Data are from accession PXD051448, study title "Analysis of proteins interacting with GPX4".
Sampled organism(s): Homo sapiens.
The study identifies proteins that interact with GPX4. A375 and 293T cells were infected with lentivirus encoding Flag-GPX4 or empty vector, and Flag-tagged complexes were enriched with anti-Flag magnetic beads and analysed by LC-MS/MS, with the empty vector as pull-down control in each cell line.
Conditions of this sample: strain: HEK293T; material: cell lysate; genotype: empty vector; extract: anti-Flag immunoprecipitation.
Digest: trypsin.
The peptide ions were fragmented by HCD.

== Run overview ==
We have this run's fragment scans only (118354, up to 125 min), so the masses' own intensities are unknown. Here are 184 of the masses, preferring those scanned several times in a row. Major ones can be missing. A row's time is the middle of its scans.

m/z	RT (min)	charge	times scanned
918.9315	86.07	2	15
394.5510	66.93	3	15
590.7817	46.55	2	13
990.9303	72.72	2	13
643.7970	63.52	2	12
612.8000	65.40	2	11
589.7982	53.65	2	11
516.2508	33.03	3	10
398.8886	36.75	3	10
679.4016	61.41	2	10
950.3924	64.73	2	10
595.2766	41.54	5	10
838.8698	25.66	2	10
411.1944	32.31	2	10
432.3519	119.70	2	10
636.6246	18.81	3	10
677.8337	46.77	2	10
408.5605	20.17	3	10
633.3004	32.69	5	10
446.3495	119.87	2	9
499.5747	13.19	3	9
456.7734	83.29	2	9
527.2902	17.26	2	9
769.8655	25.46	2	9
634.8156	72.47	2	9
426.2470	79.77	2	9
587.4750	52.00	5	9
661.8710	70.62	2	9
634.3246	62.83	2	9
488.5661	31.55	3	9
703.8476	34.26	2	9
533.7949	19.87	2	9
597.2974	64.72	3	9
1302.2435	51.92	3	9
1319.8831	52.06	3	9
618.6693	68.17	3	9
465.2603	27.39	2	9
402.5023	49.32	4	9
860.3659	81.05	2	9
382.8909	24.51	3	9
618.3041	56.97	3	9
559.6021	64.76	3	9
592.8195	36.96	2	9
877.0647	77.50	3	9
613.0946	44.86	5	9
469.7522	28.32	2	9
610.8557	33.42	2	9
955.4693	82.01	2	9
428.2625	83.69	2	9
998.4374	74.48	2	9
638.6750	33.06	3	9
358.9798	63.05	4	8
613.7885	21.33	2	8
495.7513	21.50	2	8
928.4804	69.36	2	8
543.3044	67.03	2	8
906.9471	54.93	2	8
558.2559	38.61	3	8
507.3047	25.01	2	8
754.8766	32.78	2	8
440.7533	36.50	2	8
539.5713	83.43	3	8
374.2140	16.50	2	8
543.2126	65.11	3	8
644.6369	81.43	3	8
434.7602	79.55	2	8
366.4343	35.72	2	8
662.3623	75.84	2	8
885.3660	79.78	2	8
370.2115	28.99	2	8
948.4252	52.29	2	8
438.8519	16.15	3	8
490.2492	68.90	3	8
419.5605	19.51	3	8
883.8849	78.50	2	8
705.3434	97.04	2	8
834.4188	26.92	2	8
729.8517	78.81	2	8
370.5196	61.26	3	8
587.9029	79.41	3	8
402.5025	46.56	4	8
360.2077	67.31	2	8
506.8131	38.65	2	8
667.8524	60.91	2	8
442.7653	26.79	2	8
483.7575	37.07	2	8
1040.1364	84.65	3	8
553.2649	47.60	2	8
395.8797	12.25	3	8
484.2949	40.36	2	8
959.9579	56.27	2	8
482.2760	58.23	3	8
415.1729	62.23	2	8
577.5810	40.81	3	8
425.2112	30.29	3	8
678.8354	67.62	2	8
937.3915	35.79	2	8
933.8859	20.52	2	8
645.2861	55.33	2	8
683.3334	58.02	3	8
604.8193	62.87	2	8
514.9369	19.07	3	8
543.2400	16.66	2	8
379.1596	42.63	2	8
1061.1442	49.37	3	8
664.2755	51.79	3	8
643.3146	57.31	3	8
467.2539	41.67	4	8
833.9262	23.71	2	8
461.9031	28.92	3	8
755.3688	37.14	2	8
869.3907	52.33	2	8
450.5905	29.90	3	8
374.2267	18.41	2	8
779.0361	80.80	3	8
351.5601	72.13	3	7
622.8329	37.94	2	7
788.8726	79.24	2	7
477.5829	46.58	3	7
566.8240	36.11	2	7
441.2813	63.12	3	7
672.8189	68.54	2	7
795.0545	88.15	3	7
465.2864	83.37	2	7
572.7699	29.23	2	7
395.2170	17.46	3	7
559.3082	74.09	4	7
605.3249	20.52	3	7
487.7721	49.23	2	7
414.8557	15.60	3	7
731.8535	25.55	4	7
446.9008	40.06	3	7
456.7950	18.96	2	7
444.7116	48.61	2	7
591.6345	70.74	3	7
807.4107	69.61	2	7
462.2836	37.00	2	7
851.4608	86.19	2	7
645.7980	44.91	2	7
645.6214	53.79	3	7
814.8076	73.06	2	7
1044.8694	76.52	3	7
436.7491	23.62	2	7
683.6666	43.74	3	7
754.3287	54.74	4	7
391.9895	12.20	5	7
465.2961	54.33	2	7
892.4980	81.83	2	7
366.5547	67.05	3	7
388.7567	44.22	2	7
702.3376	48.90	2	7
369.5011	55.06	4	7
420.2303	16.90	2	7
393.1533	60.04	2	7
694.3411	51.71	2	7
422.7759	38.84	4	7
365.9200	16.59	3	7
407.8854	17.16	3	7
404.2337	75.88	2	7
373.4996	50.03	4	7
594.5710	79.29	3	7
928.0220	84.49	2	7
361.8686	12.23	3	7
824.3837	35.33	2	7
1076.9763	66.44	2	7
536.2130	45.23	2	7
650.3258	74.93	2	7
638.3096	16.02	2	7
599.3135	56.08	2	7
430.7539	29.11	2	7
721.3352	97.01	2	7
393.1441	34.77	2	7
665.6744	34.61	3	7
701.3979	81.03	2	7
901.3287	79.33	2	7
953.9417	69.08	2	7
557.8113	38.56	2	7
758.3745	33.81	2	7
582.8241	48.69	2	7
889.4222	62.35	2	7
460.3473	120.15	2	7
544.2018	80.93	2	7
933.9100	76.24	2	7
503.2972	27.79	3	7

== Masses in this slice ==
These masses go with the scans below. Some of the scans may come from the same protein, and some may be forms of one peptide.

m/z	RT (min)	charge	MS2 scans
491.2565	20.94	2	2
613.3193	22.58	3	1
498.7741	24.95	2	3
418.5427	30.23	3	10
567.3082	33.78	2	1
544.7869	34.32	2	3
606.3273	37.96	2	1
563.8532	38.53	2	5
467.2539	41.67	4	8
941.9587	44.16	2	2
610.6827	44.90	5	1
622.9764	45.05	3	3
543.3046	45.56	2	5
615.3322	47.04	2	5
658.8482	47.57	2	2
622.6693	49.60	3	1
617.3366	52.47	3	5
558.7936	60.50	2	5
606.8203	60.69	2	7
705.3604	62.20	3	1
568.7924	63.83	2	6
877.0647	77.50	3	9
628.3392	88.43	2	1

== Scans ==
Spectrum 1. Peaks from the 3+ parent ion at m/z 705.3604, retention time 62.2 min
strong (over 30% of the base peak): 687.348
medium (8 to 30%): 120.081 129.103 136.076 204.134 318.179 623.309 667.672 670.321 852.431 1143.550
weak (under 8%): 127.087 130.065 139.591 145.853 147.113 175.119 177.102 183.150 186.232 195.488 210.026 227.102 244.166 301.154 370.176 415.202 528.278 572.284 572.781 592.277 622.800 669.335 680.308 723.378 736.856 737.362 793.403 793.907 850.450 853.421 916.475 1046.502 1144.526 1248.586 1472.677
Suggested sequence: IP[Oxidation]GMLIIDTPGHESFSN[Deamidated]LR [0.15]; or IPGM[Oxidation]LIIDTPGHESFSN[Deamidated]LR [0.10]
The fragments leave the site open.
Source protein: Eukaryotic translation initiation factor 5B (EIF5B, O60841), if the peptide is right
Peak labels, taking the likeliest candidate: 175.119 = y(1) | 853.421 = y(7) | 1144.526 = y(10) | 572.781 = y(10)^2+ | 623.309 = y(11)^2+ | 737.362 = y(13)^2+ | 793.907 = y(14)^2+ | 850.450 = y(15)^2+ | 667.672 = y(18)^3+ | 415.202 = b(4) | 528.278 = b(5) | 120.081 = imm. F

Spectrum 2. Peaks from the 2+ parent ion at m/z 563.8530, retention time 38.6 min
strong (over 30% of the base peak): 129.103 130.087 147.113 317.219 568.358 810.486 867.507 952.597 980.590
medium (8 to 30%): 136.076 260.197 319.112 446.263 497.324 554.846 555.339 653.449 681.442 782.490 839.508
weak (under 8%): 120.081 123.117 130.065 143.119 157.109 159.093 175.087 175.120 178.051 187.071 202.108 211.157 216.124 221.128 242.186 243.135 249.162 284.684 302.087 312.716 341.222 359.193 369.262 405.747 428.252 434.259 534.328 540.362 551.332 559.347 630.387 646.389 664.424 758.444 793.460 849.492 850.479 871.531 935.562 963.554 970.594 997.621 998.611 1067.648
Suggested sequence: RVLQALEGLK [0.99]
Source protein: Small ribosomal subunit protein eS19 (RPS19, P39019)
Peak labels: 147.113 = y(1) | 260.197 = y(2) | 317.219 = y(3) | 446.263 = y(4) | 559.347 = y(5) | 630.387 = y(6) | 758.444 = y(7) | 871.531 = y(8) | 970.594 = y(9) | 369.262 = b(3) | 497.324 = b(4) | 568.358 = b(5) | 284.684 = b(5)^2+ | 681.442 = b(6) | 341.222 = b(6)^2+ | 810.486 = b(7) | 405.747 = b(7)^2+ | 867.507 = b(8) | 434.259 = b(8)^2+ | 980.590 = b(9) | 129.103 = y(1)-H2O | 130.087 = y(1)-NH3 | 242.186 = y(2)-H2O | 428.252 = y(4)-H2O | 952.597 = y(9)-H2O | 551.332 = b(5)-NH3 | 664.424 = b(6)-NH3 | 793.460 = b(7)-NH3 | 849.492 = b(8)-H2O | 850.479 = b(8)-NH3 | 963.554 = b(9)-NH3 | 540.362 = a(5) | 653.449 = a(6) | 782.490 = a(7) | 839.508 = a(8) | 554.846 = prec-H2O^2+ | 555.339 = prec-NH3^2+ | 187.071 = internal EG | 243.135 = internal LE

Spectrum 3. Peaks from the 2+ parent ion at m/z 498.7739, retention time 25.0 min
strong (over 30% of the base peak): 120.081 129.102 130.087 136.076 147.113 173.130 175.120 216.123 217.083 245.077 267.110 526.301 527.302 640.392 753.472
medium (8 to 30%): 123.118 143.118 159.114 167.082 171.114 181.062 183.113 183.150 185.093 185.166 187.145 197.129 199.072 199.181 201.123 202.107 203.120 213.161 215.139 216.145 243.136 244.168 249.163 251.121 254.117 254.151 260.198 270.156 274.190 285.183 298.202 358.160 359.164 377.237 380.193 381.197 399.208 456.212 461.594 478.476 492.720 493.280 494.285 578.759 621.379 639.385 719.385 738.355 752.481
Suggested sequence: DELIHELK [0.99]
Source protein: Eukaryotic translation initiation factor 5B (EIF5B, O60841)
Peak labels: 147.113 = y(1) | 260.198 = y(2) | 526.301 = y(4) | 639.385 = y(5) | 752.481 = y(6) | 245.077 = b(2) | 358.160 = b(3) | 129.102 = y(1)-H2O | 130.087 = y(1)-NH3 | 621.379 = y(5)-H2O | 217.083 = a(2) | 380.193 = internal IHE | 493.280 = internal ELIH

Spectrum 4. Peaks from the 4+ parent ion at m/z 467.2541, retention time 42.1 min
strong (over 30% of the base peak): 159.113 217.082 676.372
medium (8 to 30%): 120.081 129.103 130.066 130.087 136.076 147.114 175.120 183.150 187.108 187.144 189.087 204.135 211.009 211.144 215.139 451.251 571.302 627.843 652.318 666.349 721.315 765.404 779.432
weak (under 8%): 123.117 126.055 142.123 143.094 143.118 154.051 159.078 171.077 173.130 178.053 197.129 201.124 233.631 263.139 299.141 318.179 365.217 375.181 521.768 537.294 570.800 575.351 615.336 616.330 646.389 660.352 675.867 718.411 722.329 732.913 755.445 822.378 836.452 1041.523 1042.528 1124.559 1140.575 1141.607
Suggested sequence: SVSELPIVHRDW[Oxidation]LNGK [0.25]; or SVSELPIVH[Oxidation]RDWLNGK [0.15]
The fragments leave the site open.
Peak labels, taking the likeliest candidate: 147.114 = y(1) | 204.135 = y(2) | 318.179 = y(3) | 1041.523 = y(8) | 570.800 = y(9)^2+ | 675.867 = y(11)^2+ | 187.108 = b(2) | 129.103 = y(1)-H2O | 130.087 = y(1)-NH3 | 159.113 = a(2)

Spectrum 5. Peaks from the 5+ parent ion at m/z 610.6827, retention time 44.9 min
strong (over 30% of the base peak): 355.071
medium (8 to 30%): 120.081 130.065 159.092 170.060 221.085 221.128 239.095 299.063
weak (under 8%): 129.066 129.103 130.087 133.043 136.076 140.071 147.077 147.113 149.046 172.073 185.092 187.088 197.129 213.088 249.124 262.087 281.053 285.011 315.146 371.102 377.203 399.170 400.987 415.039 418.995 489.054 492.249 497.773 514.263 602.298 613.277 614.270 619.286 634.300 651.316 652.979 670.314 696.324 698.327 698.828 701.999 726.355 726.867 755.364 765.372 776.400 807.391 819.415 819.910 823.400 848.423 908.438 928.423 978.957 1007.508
Suggested sequence: EKW[Dioxidation]QQGNTFTC[Carbamidomethyl]SVLHEGLHNHHTEK [0.35]
Peak labels: 147.113 = y(1) | 377.203 = y(3) | 514.263 = y(4) | 651.316 = y(5) | 765.372 = y(6) | 726.355 = y(12)^2+ | 819.415 = y(14)^2+ | 129.103 = y(1)-H2O | 130.087 = y(1)-NH3 | 249.124 = y(4)-NH3^2+ | 634.300 = y(5)-NH3 | 120.081 = imm. F | 133.043 = imm. C(cam) | 159.092 = imm. W | 819.910 = y(14)^2+ 13C

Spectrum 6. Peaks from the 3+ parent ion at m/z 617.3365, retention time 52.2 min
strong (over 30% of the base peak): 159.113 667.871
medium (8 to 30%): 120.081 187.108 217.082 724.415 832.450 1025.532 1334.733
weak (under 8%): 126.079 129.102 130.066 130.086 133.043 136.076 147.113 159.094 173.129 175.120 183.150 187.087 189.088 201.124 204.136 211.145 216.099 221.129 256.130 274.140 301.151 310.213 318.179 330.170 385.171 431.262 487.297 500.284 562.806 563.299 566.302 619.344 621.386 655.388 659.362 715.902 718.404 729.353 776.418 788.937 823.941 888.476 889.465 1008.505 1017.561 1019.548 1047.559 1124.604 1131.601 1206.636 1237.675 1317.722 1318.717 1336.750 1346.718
Suggested sequence: SVSELPIVHRDWLNGK [0.99]
Peak labels: 147.113 = y(1) | 204.136 = y(2) | 318.179 = y(3) | 431.262 = y(4) | 888.476 = y(7) | 1025.532 = y(8) | 1124.604 = y(9) | 562.806 = y(9)^2+ | 1237.675 = y(10) | 619.344 = y(10)^2+ | 1334.733 = y(11) | 667.871 = y(11)^2+ | 724.415 = y(12)^2+ | 788.937 = y(13)^2+ | 832.450 = y(14)^2+ | 187.108 = b(2) | 274.140 = b(3) | 823.941 = b(14)^2+ | 129.102 = y(1)-H2O | 130.086 = y(1)-NH3 | 301.151 = y(3)-NH3 | 1008.505 = y(8)-NH3 | 1317.722 = y(11)-NH3 | 659.362 = y(11)-NH3^2+ | 715.902 = y(12)-NH3^2+ | 256.130 = b(3)-H2O | 385.171 = b(4)-H2O | 159.113 = a(2) | 183.150 = internal LP-CO | 189.088 = internal SE-CO | 211.145 = internal LP | 217.082 = internal SE | 310.213 = internal PIV | 718.404 = internal PIVHRD | 159.094 = imm. W | 1318.717 = y(11)-NH3 13C

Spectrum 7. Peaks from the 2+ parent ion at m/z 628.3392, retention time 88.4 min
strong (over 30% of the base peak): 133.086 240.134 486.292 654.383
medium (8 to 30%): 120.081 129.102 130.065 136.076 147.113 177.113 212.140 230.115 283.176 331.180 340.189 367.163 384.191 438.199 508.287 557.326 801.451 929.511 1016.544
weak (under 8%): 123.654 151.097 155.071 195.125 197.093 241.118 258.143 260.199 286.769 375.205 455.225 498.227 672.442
Suggested sequence: [Delta:H(2)C(2)]-VNSGAFPAPIEK [0.85]
Peak labels: 147.113 = y(1) | 486.292 = y(4) | 557.326 = y(5) | 654.383 = y(6) | 801.451 = y(7) | 929.511 = y(9) | 1016.544 = y(10) | 240.134 = b(2) | 384.191 = b(4) | 455.225 = b(5) | 129.102 = y(1)-H2O | 258.143 = y(2)-H2O | 367.163 = b(4)-NH3 | 438.199 = b(5)-NH3 | 212.140 = a(2) | 340.189 = internal PIE | 120.081 = imm. F

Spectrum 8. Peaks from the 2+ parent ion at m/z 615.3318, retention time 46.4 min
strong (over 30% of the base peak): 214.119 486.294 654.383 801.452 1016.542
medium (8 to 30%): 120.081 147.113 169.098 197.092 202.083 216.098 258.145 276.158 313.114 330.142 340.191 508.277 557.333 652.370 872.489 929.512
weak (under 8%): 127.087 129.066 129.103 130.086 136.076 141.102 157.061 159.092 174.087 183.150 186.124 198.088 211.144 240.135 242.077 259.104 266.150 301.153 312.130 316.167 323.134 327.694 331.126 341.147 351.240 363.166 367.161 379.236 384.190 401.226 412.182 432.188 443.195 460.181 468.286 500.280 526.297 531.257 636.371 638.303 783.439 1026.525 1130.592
Against scan 7, this peptide measures about 26.01 Da lighter. Recurring here: that scan's y(1), y(4), y(5), y(6), y(7), y(9) and y(10). Moved by the same mass: that scan's b(2) to 214.119.
Suggested sequence: VNSGAFPAPIEK [0.99]
Peak labels: 147.113 = y(1) | 276.158 = y(2) | 486.294 = y(4) | 557.333 = y(5) | 654.383 = y(6) | 327.694 = y(6)^2+ | 801.452 = y(7) | 401.226 = y(7)^2+ | 872.489 = y(8) | 929.512 = y(9) | 1016.542 = y(10) | 1130.592 = y(11) | 214.119 = b(2) | 301.153 = b(3) | 129.103 = y(1)-H2O | 130.086 = y(1)-NH3 | 258.145 = y(2)-H2O | 468.286 = y(4)-H2O | 636.371 = y(6)-H2O | 783.439 = y(7)-H2O | 197.092 = b(2)-NH3 | 341.147 = b(4)-NH3 | 412.182 = b(5)-NH3 | 186.124 = a(2) | 129.066 = internal GA | 141.102 = internal PA-CO | 169.098 = internal PA | 174.087 = internal NS-CO | 183.150 = internal PI-CO | 198.088 = internal SGA-H2O | 202.083 = internal NS | 211.144 = internal PI | 216.098 = internal SGA | 259.104 = internal NSG | 266.150 = internal PAP | 316.167 = internal AFP | 330.142 = internal NSGA | 363.166 = internal SGAF | 379.236 = internal PAPI | 508.277 = internal PAPIE | 120.081 = imm. F

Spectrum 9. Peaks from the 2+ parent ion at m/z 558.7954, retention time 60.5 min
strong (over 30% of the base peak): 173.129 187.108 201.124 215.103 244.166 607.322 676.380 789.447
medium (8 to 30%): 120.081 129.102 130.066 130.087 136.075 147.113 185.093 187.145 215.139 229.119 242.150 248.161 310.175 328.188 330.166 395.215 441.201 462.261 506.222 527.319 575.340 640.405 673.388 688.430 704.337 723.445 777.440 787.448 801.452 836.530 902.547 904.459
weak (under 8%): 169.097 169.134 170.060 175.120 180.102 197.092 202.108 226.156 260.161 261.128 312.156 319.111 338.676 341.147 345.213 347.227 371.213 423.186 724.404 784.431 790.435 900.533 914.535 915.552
Suggested sequence: [Gln->pyro-Glu]-QDLTTLDVTK [0.99]
Source protein: Eukaryotic translation initiation factor 2 subunit 3 (EIF2S3, P41091) (or a close relative)
Peak labels: 147.113 = y(1) | 248.161 = y(2) | 347.227 = y(3) | 462.261 = y(4) | 575.340 = y(5) | 676.380 = y(6) | 777.440 = y(7) | 441.201 = b(4) | 129.102 = y(1)-H2O | 130.087 = y(1)-NH3 | 423.186 = b(4)-H2O | 312.156 = a(3)

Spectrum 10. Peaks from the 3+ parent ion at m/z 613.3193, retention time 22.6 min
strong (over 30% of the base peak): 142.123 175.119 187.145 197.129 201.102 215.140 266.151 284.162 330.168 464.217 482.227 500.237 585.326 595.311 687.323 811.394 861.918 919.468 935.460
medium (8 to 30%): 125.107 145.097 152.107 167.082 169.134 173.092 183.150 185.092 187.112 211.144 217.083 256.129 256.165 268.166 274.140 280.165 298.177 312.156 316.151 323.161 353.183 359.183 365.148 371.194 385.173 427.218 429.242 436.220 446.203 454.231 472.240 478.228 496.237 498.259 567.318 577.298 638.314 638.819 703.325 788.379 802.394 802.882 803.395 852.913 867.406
Suggested sequence: no confident match

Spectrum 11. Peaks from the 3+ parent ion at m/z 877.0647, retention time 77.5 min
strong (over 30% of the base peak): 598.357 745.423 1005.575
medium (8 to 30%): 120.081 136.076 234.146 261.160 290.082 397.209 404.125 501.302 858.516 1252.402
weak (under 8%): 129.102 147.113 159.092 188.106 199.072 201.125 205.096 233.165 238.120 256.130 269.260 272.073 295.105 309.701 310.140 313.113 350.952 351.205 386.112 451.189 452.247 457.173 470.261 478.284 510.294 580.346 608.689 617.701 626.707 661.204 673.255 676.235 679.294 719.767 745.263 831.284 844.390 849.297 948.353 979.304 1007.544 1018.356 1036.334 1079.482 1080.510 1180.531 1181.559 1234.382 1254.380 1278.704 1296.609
Suggested sequence: EC[Carbamidomethyl]NPC[Carbamidomethyl]GC[Carbamidomethyl]TGSEVSSVFIFPPK[Formyl]TK [0.90]
Peak labels: 147.113 = y(1) | 501.302 = y(4) | 598.357 = y(5) | 745.423 = y(6) | 858.516 = y(7) | 1005.575 = y(8) | 1278.704 = y(11) | 290.082 = b(2) | 404.125 = b(3) | 661.204 = b(5) | 979.304 = b(8) | 1036.334 = b(9) | 1252.402 = b(11) | 129.102 = y(1)-H2O | 580.346 = y(5)-H2O | 272.073 = b(2)-H2O | 386.112 = b(3)-H2O | 1234.382 = b(11)-H2O | 233.165 = internal FI-CO | 261.160 = internal FI | 351.205 = internal PPK[Formyl] | 452.247 = internal PPK[Formyl]T | 120.081 = imm. F

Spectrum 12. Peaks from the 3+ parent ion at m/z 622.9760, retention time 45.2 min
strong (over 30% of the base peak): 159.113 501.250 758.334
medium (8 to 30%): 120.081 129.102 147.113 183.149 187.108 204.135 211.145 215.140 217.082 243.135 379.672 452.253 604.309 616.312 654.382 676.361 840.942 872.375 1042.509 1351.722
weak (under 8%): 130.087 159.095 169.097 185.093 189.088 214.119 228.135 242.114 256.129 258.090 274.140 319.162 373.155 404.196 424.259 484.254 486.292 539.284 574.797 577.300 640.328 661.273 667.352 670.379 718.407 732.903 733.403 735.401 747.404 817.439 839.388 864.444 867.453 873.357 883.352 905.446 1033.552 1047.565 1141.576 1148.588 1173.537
Suggested sequence: LEPSGPISTINPC[Carbamidomethyl]PPC[Carbamidomethyl]K [0.99]
Peak labels: 147.113 = y(1) | 404.196 = y(3) | 501.250 = y(4) | 661.273 = y(5) | 758.334 = y(6) | 379.672 = y(6)^2+ | 872.375 = y(7) | 1173.537 = y(10) | 243.135 = b(2) | 129.102 = y(1)-H2O | 130.087 = y(1)-NH3 | 676.361 = b(7)-H2O | 864.444 = b(9)-H2O | 215.140 = a(2) | 242.114 = internal PSG | 452.253 = internal PSGPI | 539.284 = internal PSGPIS

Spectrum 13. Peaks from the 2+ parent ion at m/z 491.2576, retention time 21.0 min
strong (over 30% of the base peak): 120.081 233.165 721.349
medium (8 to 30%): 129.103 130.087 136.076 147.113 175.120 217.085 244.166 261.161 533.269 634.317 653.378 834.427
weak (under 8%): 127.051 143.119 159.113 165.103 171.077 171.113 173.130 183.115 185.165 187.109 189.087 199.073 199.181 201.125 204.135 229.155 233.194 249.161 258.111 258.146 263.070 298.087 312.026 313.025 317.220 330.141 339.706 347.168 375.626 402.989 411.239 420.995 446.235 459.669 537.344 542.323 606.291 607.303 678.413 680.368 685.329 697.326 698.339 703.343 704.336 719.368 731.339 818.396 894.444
Suggested sequence: FLSTSVGDR [0.99]
Peak labels: 175.120 = y(1) | 347.168 = y(3) | 446.235 = y(4) | 533.269 = y(5) | 634.317 = y(6) | 721.349 = y(7) | 834.427 = y(8) | 261.161 = b(2) | 330.141 = y(3)-NH3 | 703.343 = y(7)-H2O | 233.165 = a(2) | 159.113 = internal SV-CO | 171.077 = internal ST-H2O | 173.130 = internal LS-CO | 183.115 = internal LS-H2O | 187.109 = internal SV | 189.087 = internal ST | 201.125 = internal LS | 120.081 = imm. F

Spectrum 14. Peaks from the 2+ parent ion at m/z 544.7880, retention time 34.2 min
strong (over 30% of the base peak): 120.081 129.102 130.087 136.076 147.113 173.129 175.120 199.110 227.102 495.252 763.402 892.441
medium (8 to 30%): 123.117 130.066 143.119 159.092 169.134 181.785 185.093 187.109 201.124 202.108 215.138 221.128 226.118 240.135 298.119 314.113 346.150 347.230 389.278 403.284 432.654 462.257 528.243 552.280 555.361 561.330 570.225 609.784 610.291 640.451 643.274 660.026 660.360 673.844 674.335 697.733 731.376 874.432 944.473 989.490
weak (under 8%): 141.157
Suggested sequence: VPEW[Oxidation]VDTVK [0.90]
Source protein: Small ribosomal subunit protein eS19 (RPS19, P39019)
Peak labels: 147.113 = y(1) | 347.230 = y(3) | 462.257 = y(4) | 561.330 = y(5) | 763.402 = y(6) | 892.441 = y(7) | 989.490 = y(8) | 495.252 = y(8)^2+ | 528.243 = b(4) | 129.102 = y(1)-H2O | 130.087 = y(1)-NH3 | 874.432 = y(7)-H2O | 169.134 = a(2) | 643.274 = internal PEW[Oxidation]VD | 159.092 = imm. W

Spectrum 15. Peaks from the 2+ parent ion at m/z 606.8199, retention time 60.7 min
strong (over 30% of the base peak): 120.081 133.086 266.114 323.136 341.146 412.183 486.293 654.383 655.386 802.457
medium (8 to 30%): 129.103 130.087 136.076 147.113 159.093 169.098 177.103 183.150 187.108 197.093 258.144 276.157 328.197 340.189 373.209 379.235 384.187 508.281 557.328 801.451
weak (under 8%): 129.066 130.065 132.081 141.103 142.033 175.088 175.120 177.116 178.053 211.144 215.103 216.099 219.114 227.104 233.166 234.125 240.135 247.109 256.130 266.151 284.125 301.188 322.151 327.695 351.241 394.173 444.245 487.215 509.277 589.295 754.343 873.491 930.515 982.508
Relative to scan 8, this peptide measures about 17.02 Da lighter. Shared peaks include that scan's y(1), y(2), y(4), y(5), y(6), y(6)^2+ and y(7). Shifted by that mass: that scan's b(2) to 197.093, b(3) to 284.125.
Suggested sequence: VN[Ammonia-loss]SGAFPAPIEK [0.75]
Peak labels: 147.113 = y(1) | 276.157 = y(2) | 486.293 = y(4) | 557.328 = y(5) | 654.383 = y(6) | 327.695 = y(6)^2+ | 801.451 = y(7) | 197.093 = b(2) | 284.125 = b(3) | 341.146 = b(4) | 412.183 = b(5) | 129.103 = y(1)-H2O | 130.087 = y(1)-NH3 | 258.144 = y(2)-H2O | 266.114 = b(3)-H2O | 323.136 = b(4)-H2O | 394.173 = b(5)-H2O | 169.098 = a(2) | 256.130 = a(3) | 384.187 = a(5) | 129.066 = internal GA | 183.150 = internal PI-CO | 211.144 = internal PI | 216.099 = internal SGA | 219.114 = internal AF | 266.151 = internal PAP | 340.189 = internal PIE | 379.235 = internal PAPI | 508.281 = internal PAPIE | 120.081 = imm. F

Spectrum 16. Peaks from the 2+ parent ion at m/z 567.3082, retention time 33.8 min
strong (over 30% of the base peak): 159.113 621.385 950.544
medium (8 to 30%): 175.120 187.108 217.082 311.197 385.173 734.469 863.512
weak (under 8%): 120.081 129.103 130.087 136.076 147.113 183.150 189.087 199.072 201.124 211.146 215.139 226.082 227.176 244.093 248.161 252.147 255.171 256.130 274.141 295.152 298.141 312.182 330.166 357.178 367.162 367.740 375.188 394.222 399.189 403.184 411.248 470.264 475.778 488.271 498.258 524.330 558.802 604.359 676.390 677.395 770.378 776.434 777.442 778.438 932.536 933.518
Compared with scan 9, the neutral mass is about 17.03 Da heavier. Shared peaks include that scan's y(1), y(2), y(6) and y(7).
Suggested sequence: QDLTTLDVTK [0.90]
Source protein: Eukaryotic translation initiation factor 2 subunit 3 (EIF2S3, P41091) (or a close relative)
Peak labels: 147.113 = y(1) | 248.161 = y(2) | 676.390 = y(6) | 777.442 = y(7) | 244.093 = b(2) | 357.178 = b(3) | 129.103 = y(1)-H2O | 130.087 = y(1)-NH3 | 226.082 = b(2)-H2O

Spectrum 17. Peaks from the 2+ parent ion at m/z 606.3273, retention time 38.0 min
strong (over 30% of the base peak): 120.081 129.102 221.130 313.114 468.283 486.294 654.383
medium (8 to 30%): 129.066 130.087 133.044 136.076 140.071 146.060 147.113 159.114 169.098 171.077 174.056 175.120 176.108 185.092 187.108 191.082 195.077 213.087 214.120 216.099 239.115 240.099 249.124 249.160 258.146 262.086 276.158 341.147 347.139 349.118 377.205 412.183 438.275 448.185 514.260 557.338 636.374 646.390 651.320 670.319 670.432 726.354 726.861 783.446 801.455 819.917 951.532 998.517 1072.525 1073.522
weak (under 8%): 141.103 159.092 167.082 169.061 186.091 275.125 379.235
Against scan 8, the neutral mass is about 18.01 Da lighter. Recurring here: scan 8's b(2), y(1), y(2), y(4), y(5), y(6) and y(7). Shifted by that mass: that scan's y(10) to 998.517.
Suggested sequence: VNS[Dehydrated]GAFPAPIEK [0.85]
Peak labels: 147.113 = y(1) | 276.158 = y(2) | 486.294 = y(4) | 557.338 = y(5) | 654.383 = y(6) | 801.455 = y(7) | 998.517 = y(10) | 214.120 = b(2) | 726.354 = b(8) | 129.102 = y(1)-H2O | 130.087 = y(1)-NH3 | 258.146 = y(2)-H2O | 468.283 = y(4)-H2O | 636.374 = y(6)-H2O | 783.446 = y(7)-H2O | 129.066 = internal GA | 141.103 = internal PA-CO | 169.098 = internal PA | 379.235 = internal PAPI | 120.081 = imm. F

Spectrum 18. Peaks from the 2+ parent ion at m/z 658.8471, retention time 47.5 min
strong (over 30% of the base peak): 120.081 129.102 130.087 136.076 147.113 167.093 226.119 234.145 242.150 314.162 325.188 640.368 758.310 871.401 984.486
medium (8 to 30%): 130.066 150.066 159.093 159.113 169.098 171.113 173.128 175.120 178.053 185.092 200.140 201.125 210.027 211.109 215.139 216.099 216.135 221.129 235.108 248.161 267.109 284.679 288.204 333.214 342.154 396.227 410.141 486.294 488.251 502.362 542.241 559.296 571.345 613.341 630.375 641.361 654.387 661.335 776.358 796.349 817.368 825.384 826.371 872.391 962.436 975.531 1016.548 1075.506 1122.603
Suggested sequence: [Carbamidomethyl]-HFEATDILVSK [0.70]; or H[Carbamidomethyl]FEATDILVSK [0.20]
The fragments leave the site open.
Source protein: Eukaryotic translation initiation factor 5B (EIF5B, O60841)
Peak labels, taking the likeliest candidate: 147.113 = y(1) | 234.145 = y(2) | 333.214 = y(3) | 975.531 = y(9) | 1122.603 = y(10) | 342.154 = b(2) | 542.241 = b(4) | 758.310 = b(6) | 871.401 = b(7) | 984.486 = b(8) | 129.102 = y(1)-H2O | 130.087 = y(1)-NH3 | 216.135 = y(2)-H2O | 167.093 = a(1) | 314.162 = a(2) | 120.081 = imm. F

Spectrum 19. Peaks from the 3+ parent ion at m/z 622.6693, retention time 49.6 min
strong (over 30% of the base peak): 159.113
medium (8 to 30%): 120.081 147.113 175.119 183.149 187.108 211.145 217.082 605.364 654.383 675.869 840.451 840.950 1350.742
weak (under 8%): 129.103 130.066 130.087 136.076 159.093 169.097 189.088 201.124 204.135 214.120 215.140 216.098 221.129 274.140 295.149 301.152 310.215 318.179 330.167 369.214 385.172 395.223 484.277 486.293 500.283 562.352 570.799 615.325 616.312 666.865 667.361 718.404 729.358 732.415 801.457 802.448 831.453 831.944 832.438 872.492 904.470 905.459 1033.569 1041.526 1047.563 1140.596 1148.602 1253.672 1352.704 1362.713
Compared with scan 6, this peptide measures about 16.00 Da heavier. Recurring here: that scan's b(2), b(3), y(1), y(2) and y(3). Moved by the same mass, divided by the ion's charge: that scan's b(14)^2+ to 831.944, y(7) to 904.470, y(8) to 1041.526, y(9) to 1140.596, y(9)^2+ to 570.799.
Suggested sequence: SVSELPIVHRDW[Oxidation]LNGK [0.70]
Peak labels: 147.113 = y(1) | 204.135 = y(2) | 318.179 = y(3) | 904.470 = y(7) | 1041.526 = y(8) | 1140.596 = y(9) | 570.799 = y(9)^2+ | 1253.672 = y(10) | 1350.742 = y(11) | 675.869 = y(11)^2+ | 732.415 = y(12)^2+ | 840.451 = y(14)^2+ | 187.108 = b(2) | 274.140 = b(3) | 831.944 = b(14)^2+ | 129.103 = y(1)-H2O | 130.087 = y(1)-NH3 | 301.152 = y(3)-NH3 | 616.312 = y(5)-NH3 | 666.865 = y(11)-H2O^2+ | 667.361 = y(11)-NH3^2+ | 831.453 = y(14)-H2O^2+ | 169.097 = b(2)-H2O | 385.172 = b(4)-H2O | 159.113 = a(2) | 183.149 = internal LP-CO | 189.088 = internal SE-CO | 211.145 = internal LP | 217.082 = internal SE | 310.215 = internal PIV | 330.167 = internal SEL | 718.404 = internal PIVHRD | 159.093 = imm. W | 832.438 = b(14)^2+ 13C | 840.950 = y(14)^2+ 13C

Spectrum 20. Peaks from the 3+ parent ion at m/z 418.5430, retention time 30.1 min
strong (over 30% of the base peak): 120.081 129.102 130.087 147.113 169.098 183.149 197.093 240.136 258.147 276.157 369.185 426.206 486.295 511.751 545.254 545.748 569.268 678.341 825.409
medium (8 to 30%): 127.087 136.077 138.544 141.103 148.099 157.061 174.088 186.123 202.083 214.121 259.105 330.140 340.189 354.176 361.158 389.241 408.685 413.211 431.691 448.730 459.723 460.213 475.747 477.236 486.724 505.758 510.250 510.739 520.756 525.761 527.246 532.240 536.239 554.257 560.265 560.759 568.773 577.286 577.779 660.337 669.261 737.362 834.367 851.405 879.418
Suggested sequence: no peptide assigned

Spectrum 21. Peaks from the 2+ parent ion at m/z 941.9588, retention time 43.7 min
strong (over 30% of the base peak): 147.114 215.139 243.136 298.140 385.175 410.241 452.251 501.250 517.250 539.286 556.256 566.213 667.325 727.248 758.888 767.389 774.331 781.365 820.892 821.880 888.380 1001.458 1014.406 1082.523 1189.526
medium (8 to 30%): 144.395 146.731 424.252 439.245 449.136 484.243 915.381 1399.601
Against scan 12, the neutral mass is about 16.00 Da heavier. The peaks in common include that scan's b(2), y(1) and y(4). Shifted by that mass: scan 12's y(6) to 774.331, y(7) to 888.380, y(10) to 1189.526.
Suggested sequence: LEPSGPISTINP[Oxidation]C[Carbamidomethyl]PPC[Carbamidomethyl]K [0.55]; or LEPSGPISTINPC[Carbamidomethyl]P[Oxidation]PC[Carbamidomethyl]K [0.10]; or LEPSGPISTINPC[Carbamidomethyl]PP[Oxidation]C[Carbamidomethyl]K [0.10]
The fragments leave the site open.
Peak labels, taking the likeliest candidate: 147.114 = y(1) | 501.250 = y(4) | 774.331 = y(6) | 888.380 = y(7) | 1001.458 = y(8) | 1189.526 = y(10) | 820.892 = y(15)^2+ | 243.136 = b(2) | 484.243 = b(5) | 215.139 = a(2) | 452.251 = internal PSGPI | 539.286 = internal PSGPIS

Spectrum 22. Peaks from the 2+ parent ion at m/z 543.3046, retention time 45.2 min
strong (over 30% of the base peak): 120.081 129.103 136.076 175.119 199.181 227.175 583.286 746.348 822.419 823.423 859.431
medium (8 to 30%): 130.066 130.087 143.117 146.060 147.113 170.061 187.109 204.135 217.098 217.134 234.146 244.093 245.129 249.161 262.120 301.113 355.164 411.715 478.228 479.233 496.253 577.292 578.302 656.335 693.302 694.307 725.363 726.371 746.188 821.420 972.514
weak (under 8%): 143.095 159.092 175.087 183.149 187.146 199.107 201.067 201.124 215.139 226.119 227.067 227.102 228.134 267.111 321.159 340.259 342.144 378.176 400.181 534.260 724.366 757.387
Suggested sequence: LLIYSASYR [0.99]
Peak labels: 175.119 = y(1) | 496.253 = y(4) | 583.286 = y(5) | 746.348 = y(6) | 859.431 = y(7) | 972.514 = y(8) | 227.175 = b(2) | 340.259 = b(3) | 321.159 = y(2)-NH3 | 199.181 = a(2) | 136.076 = imm. Y

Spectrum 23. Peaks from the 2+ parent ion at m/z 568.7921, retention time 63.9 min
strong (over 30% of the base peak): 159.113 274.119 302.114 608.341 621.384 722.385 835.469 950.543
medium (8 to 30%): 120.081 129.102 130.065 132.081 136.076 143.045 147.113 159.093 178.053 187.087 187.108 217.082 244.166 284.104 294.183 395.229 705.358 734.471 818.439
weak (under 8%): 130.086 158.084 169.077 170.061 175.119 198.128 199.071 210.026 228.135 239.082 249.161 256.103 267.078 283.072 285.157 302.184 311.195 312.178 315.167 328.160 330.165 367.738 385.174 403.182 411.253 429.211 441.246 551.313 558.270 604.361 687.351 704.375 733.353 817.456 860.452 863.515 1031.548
Suggested sequence: DWLNGK[Formyl]TFK [0.90]
Peak labels: 147.113 = y(1) | 294.183 = y(2) | 395.229 = y(3) | 608.341 = y(5) | 722.385 = y(6) | 835.469 = y(7) | 302.114 = b(2) | 129.102 = y(1)-H2O | 130.086 = y(1)-NH3 | 704.375 = y(6)-H2O | 705.358 = y(6)-NH3 | 817.456 = y(7)-H2O | 818.439 = y(7)-NH3 | 284.104 = b(2)-H2O | 274.119 = a(2) | 228.135 = internal LN | 285.157 = internal LNG | 315.167 = internal GK[Formyl]T | 328.160 = internal NGK[Formyl] | 429.211 = internal NGK[Formyl]T | 441.246 = internal LNGK[Formyl] | 120.081 = imm. F | 159.093 = imm. W

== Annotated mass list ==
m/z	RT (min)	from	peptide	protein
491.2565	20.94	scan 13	FLSTSVGDR	-
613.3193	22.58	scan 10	not assigned	-
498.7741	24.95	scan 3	DELIHELK	EIF5B
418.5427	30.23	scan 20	not assigned	-
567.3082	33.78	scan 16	QDLTTLDVTK	EIF2S3 (or a close relative)
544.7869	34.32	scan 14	VPEW[Oxidation]VDTVK	RPS19
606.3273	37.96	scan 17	VNS[Dehydrated]GAFPAPIEK	-
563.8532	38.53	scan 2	RVLQALEGLK	RPS19
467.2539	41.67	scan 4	SVSELPIVHRDW[Oxidation]LNGK (only a guess)	-
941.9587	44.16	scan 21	LEPSGPISTINP[Oxidation]C[Carbamidomethyl]PPC[Carbamidomethyl]K (uncertain)	-
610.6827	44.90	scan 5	EKW[Dioxidation]QQGNTFTC[Carbamidomethyl]SVLHEGLHNHHTEK (only a guess)	-
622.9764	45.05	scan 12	LEPSGPISTINPC[Carbamidomethyl]PPC[Carbamidomethyl]K	-
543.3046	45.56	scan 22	LLIYSASYR	-
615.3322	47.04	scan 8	VNSGAFPAPIEK	-
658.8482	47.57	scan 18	[Carbamidomethyl]-HFEATDILVSK (site uncertain)	EIF5B
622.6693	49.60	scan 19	SVSELPIVHRDW[Oxidation]LNGK (uncertain)	-
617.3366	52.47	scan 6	SVSELPIVHRDWLNGK	-
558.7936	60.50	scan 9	[Gln->pyro-Glu]-QDLTTLDVTK	EIF2S3 (or a close relative)
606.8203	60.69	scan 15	VN[Ammonia-loss]SGAFPAPIEK (uncertain)	-
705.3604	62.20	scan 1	IP[Oxidation]GMLIIDTPGHESFSN[Deamidated]LR (only a guess)	EIF5B, if the peptide is right
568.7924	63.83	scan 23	DWLNGK[Formyl]TFK	-
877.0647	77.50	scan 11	EC[Carbamidomethyl]NPC[Carbamidomethyl]GC[Carbamidomethyl]TGSEVSSVFIFPPK[Formyl]TK	-
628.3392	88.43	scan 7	[Delta:H(2)C(2)]-VNSGAFPAPIEK	-

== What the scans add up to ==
- Scans 2 and 14: 2 peptides of Small ribosomal subunit protein eS19 (RPS19, P39019). These scans cover residues 30-38 and 102-111 of its 145 residues.
- Scans 3 and 18: 2 peptides of Eukaryotic translation initiation factor 5B (EIF5B, O60841). These scans cover residues 961-968 and 1175-1185 of its 1220 residues. Scan 1 may belong here too.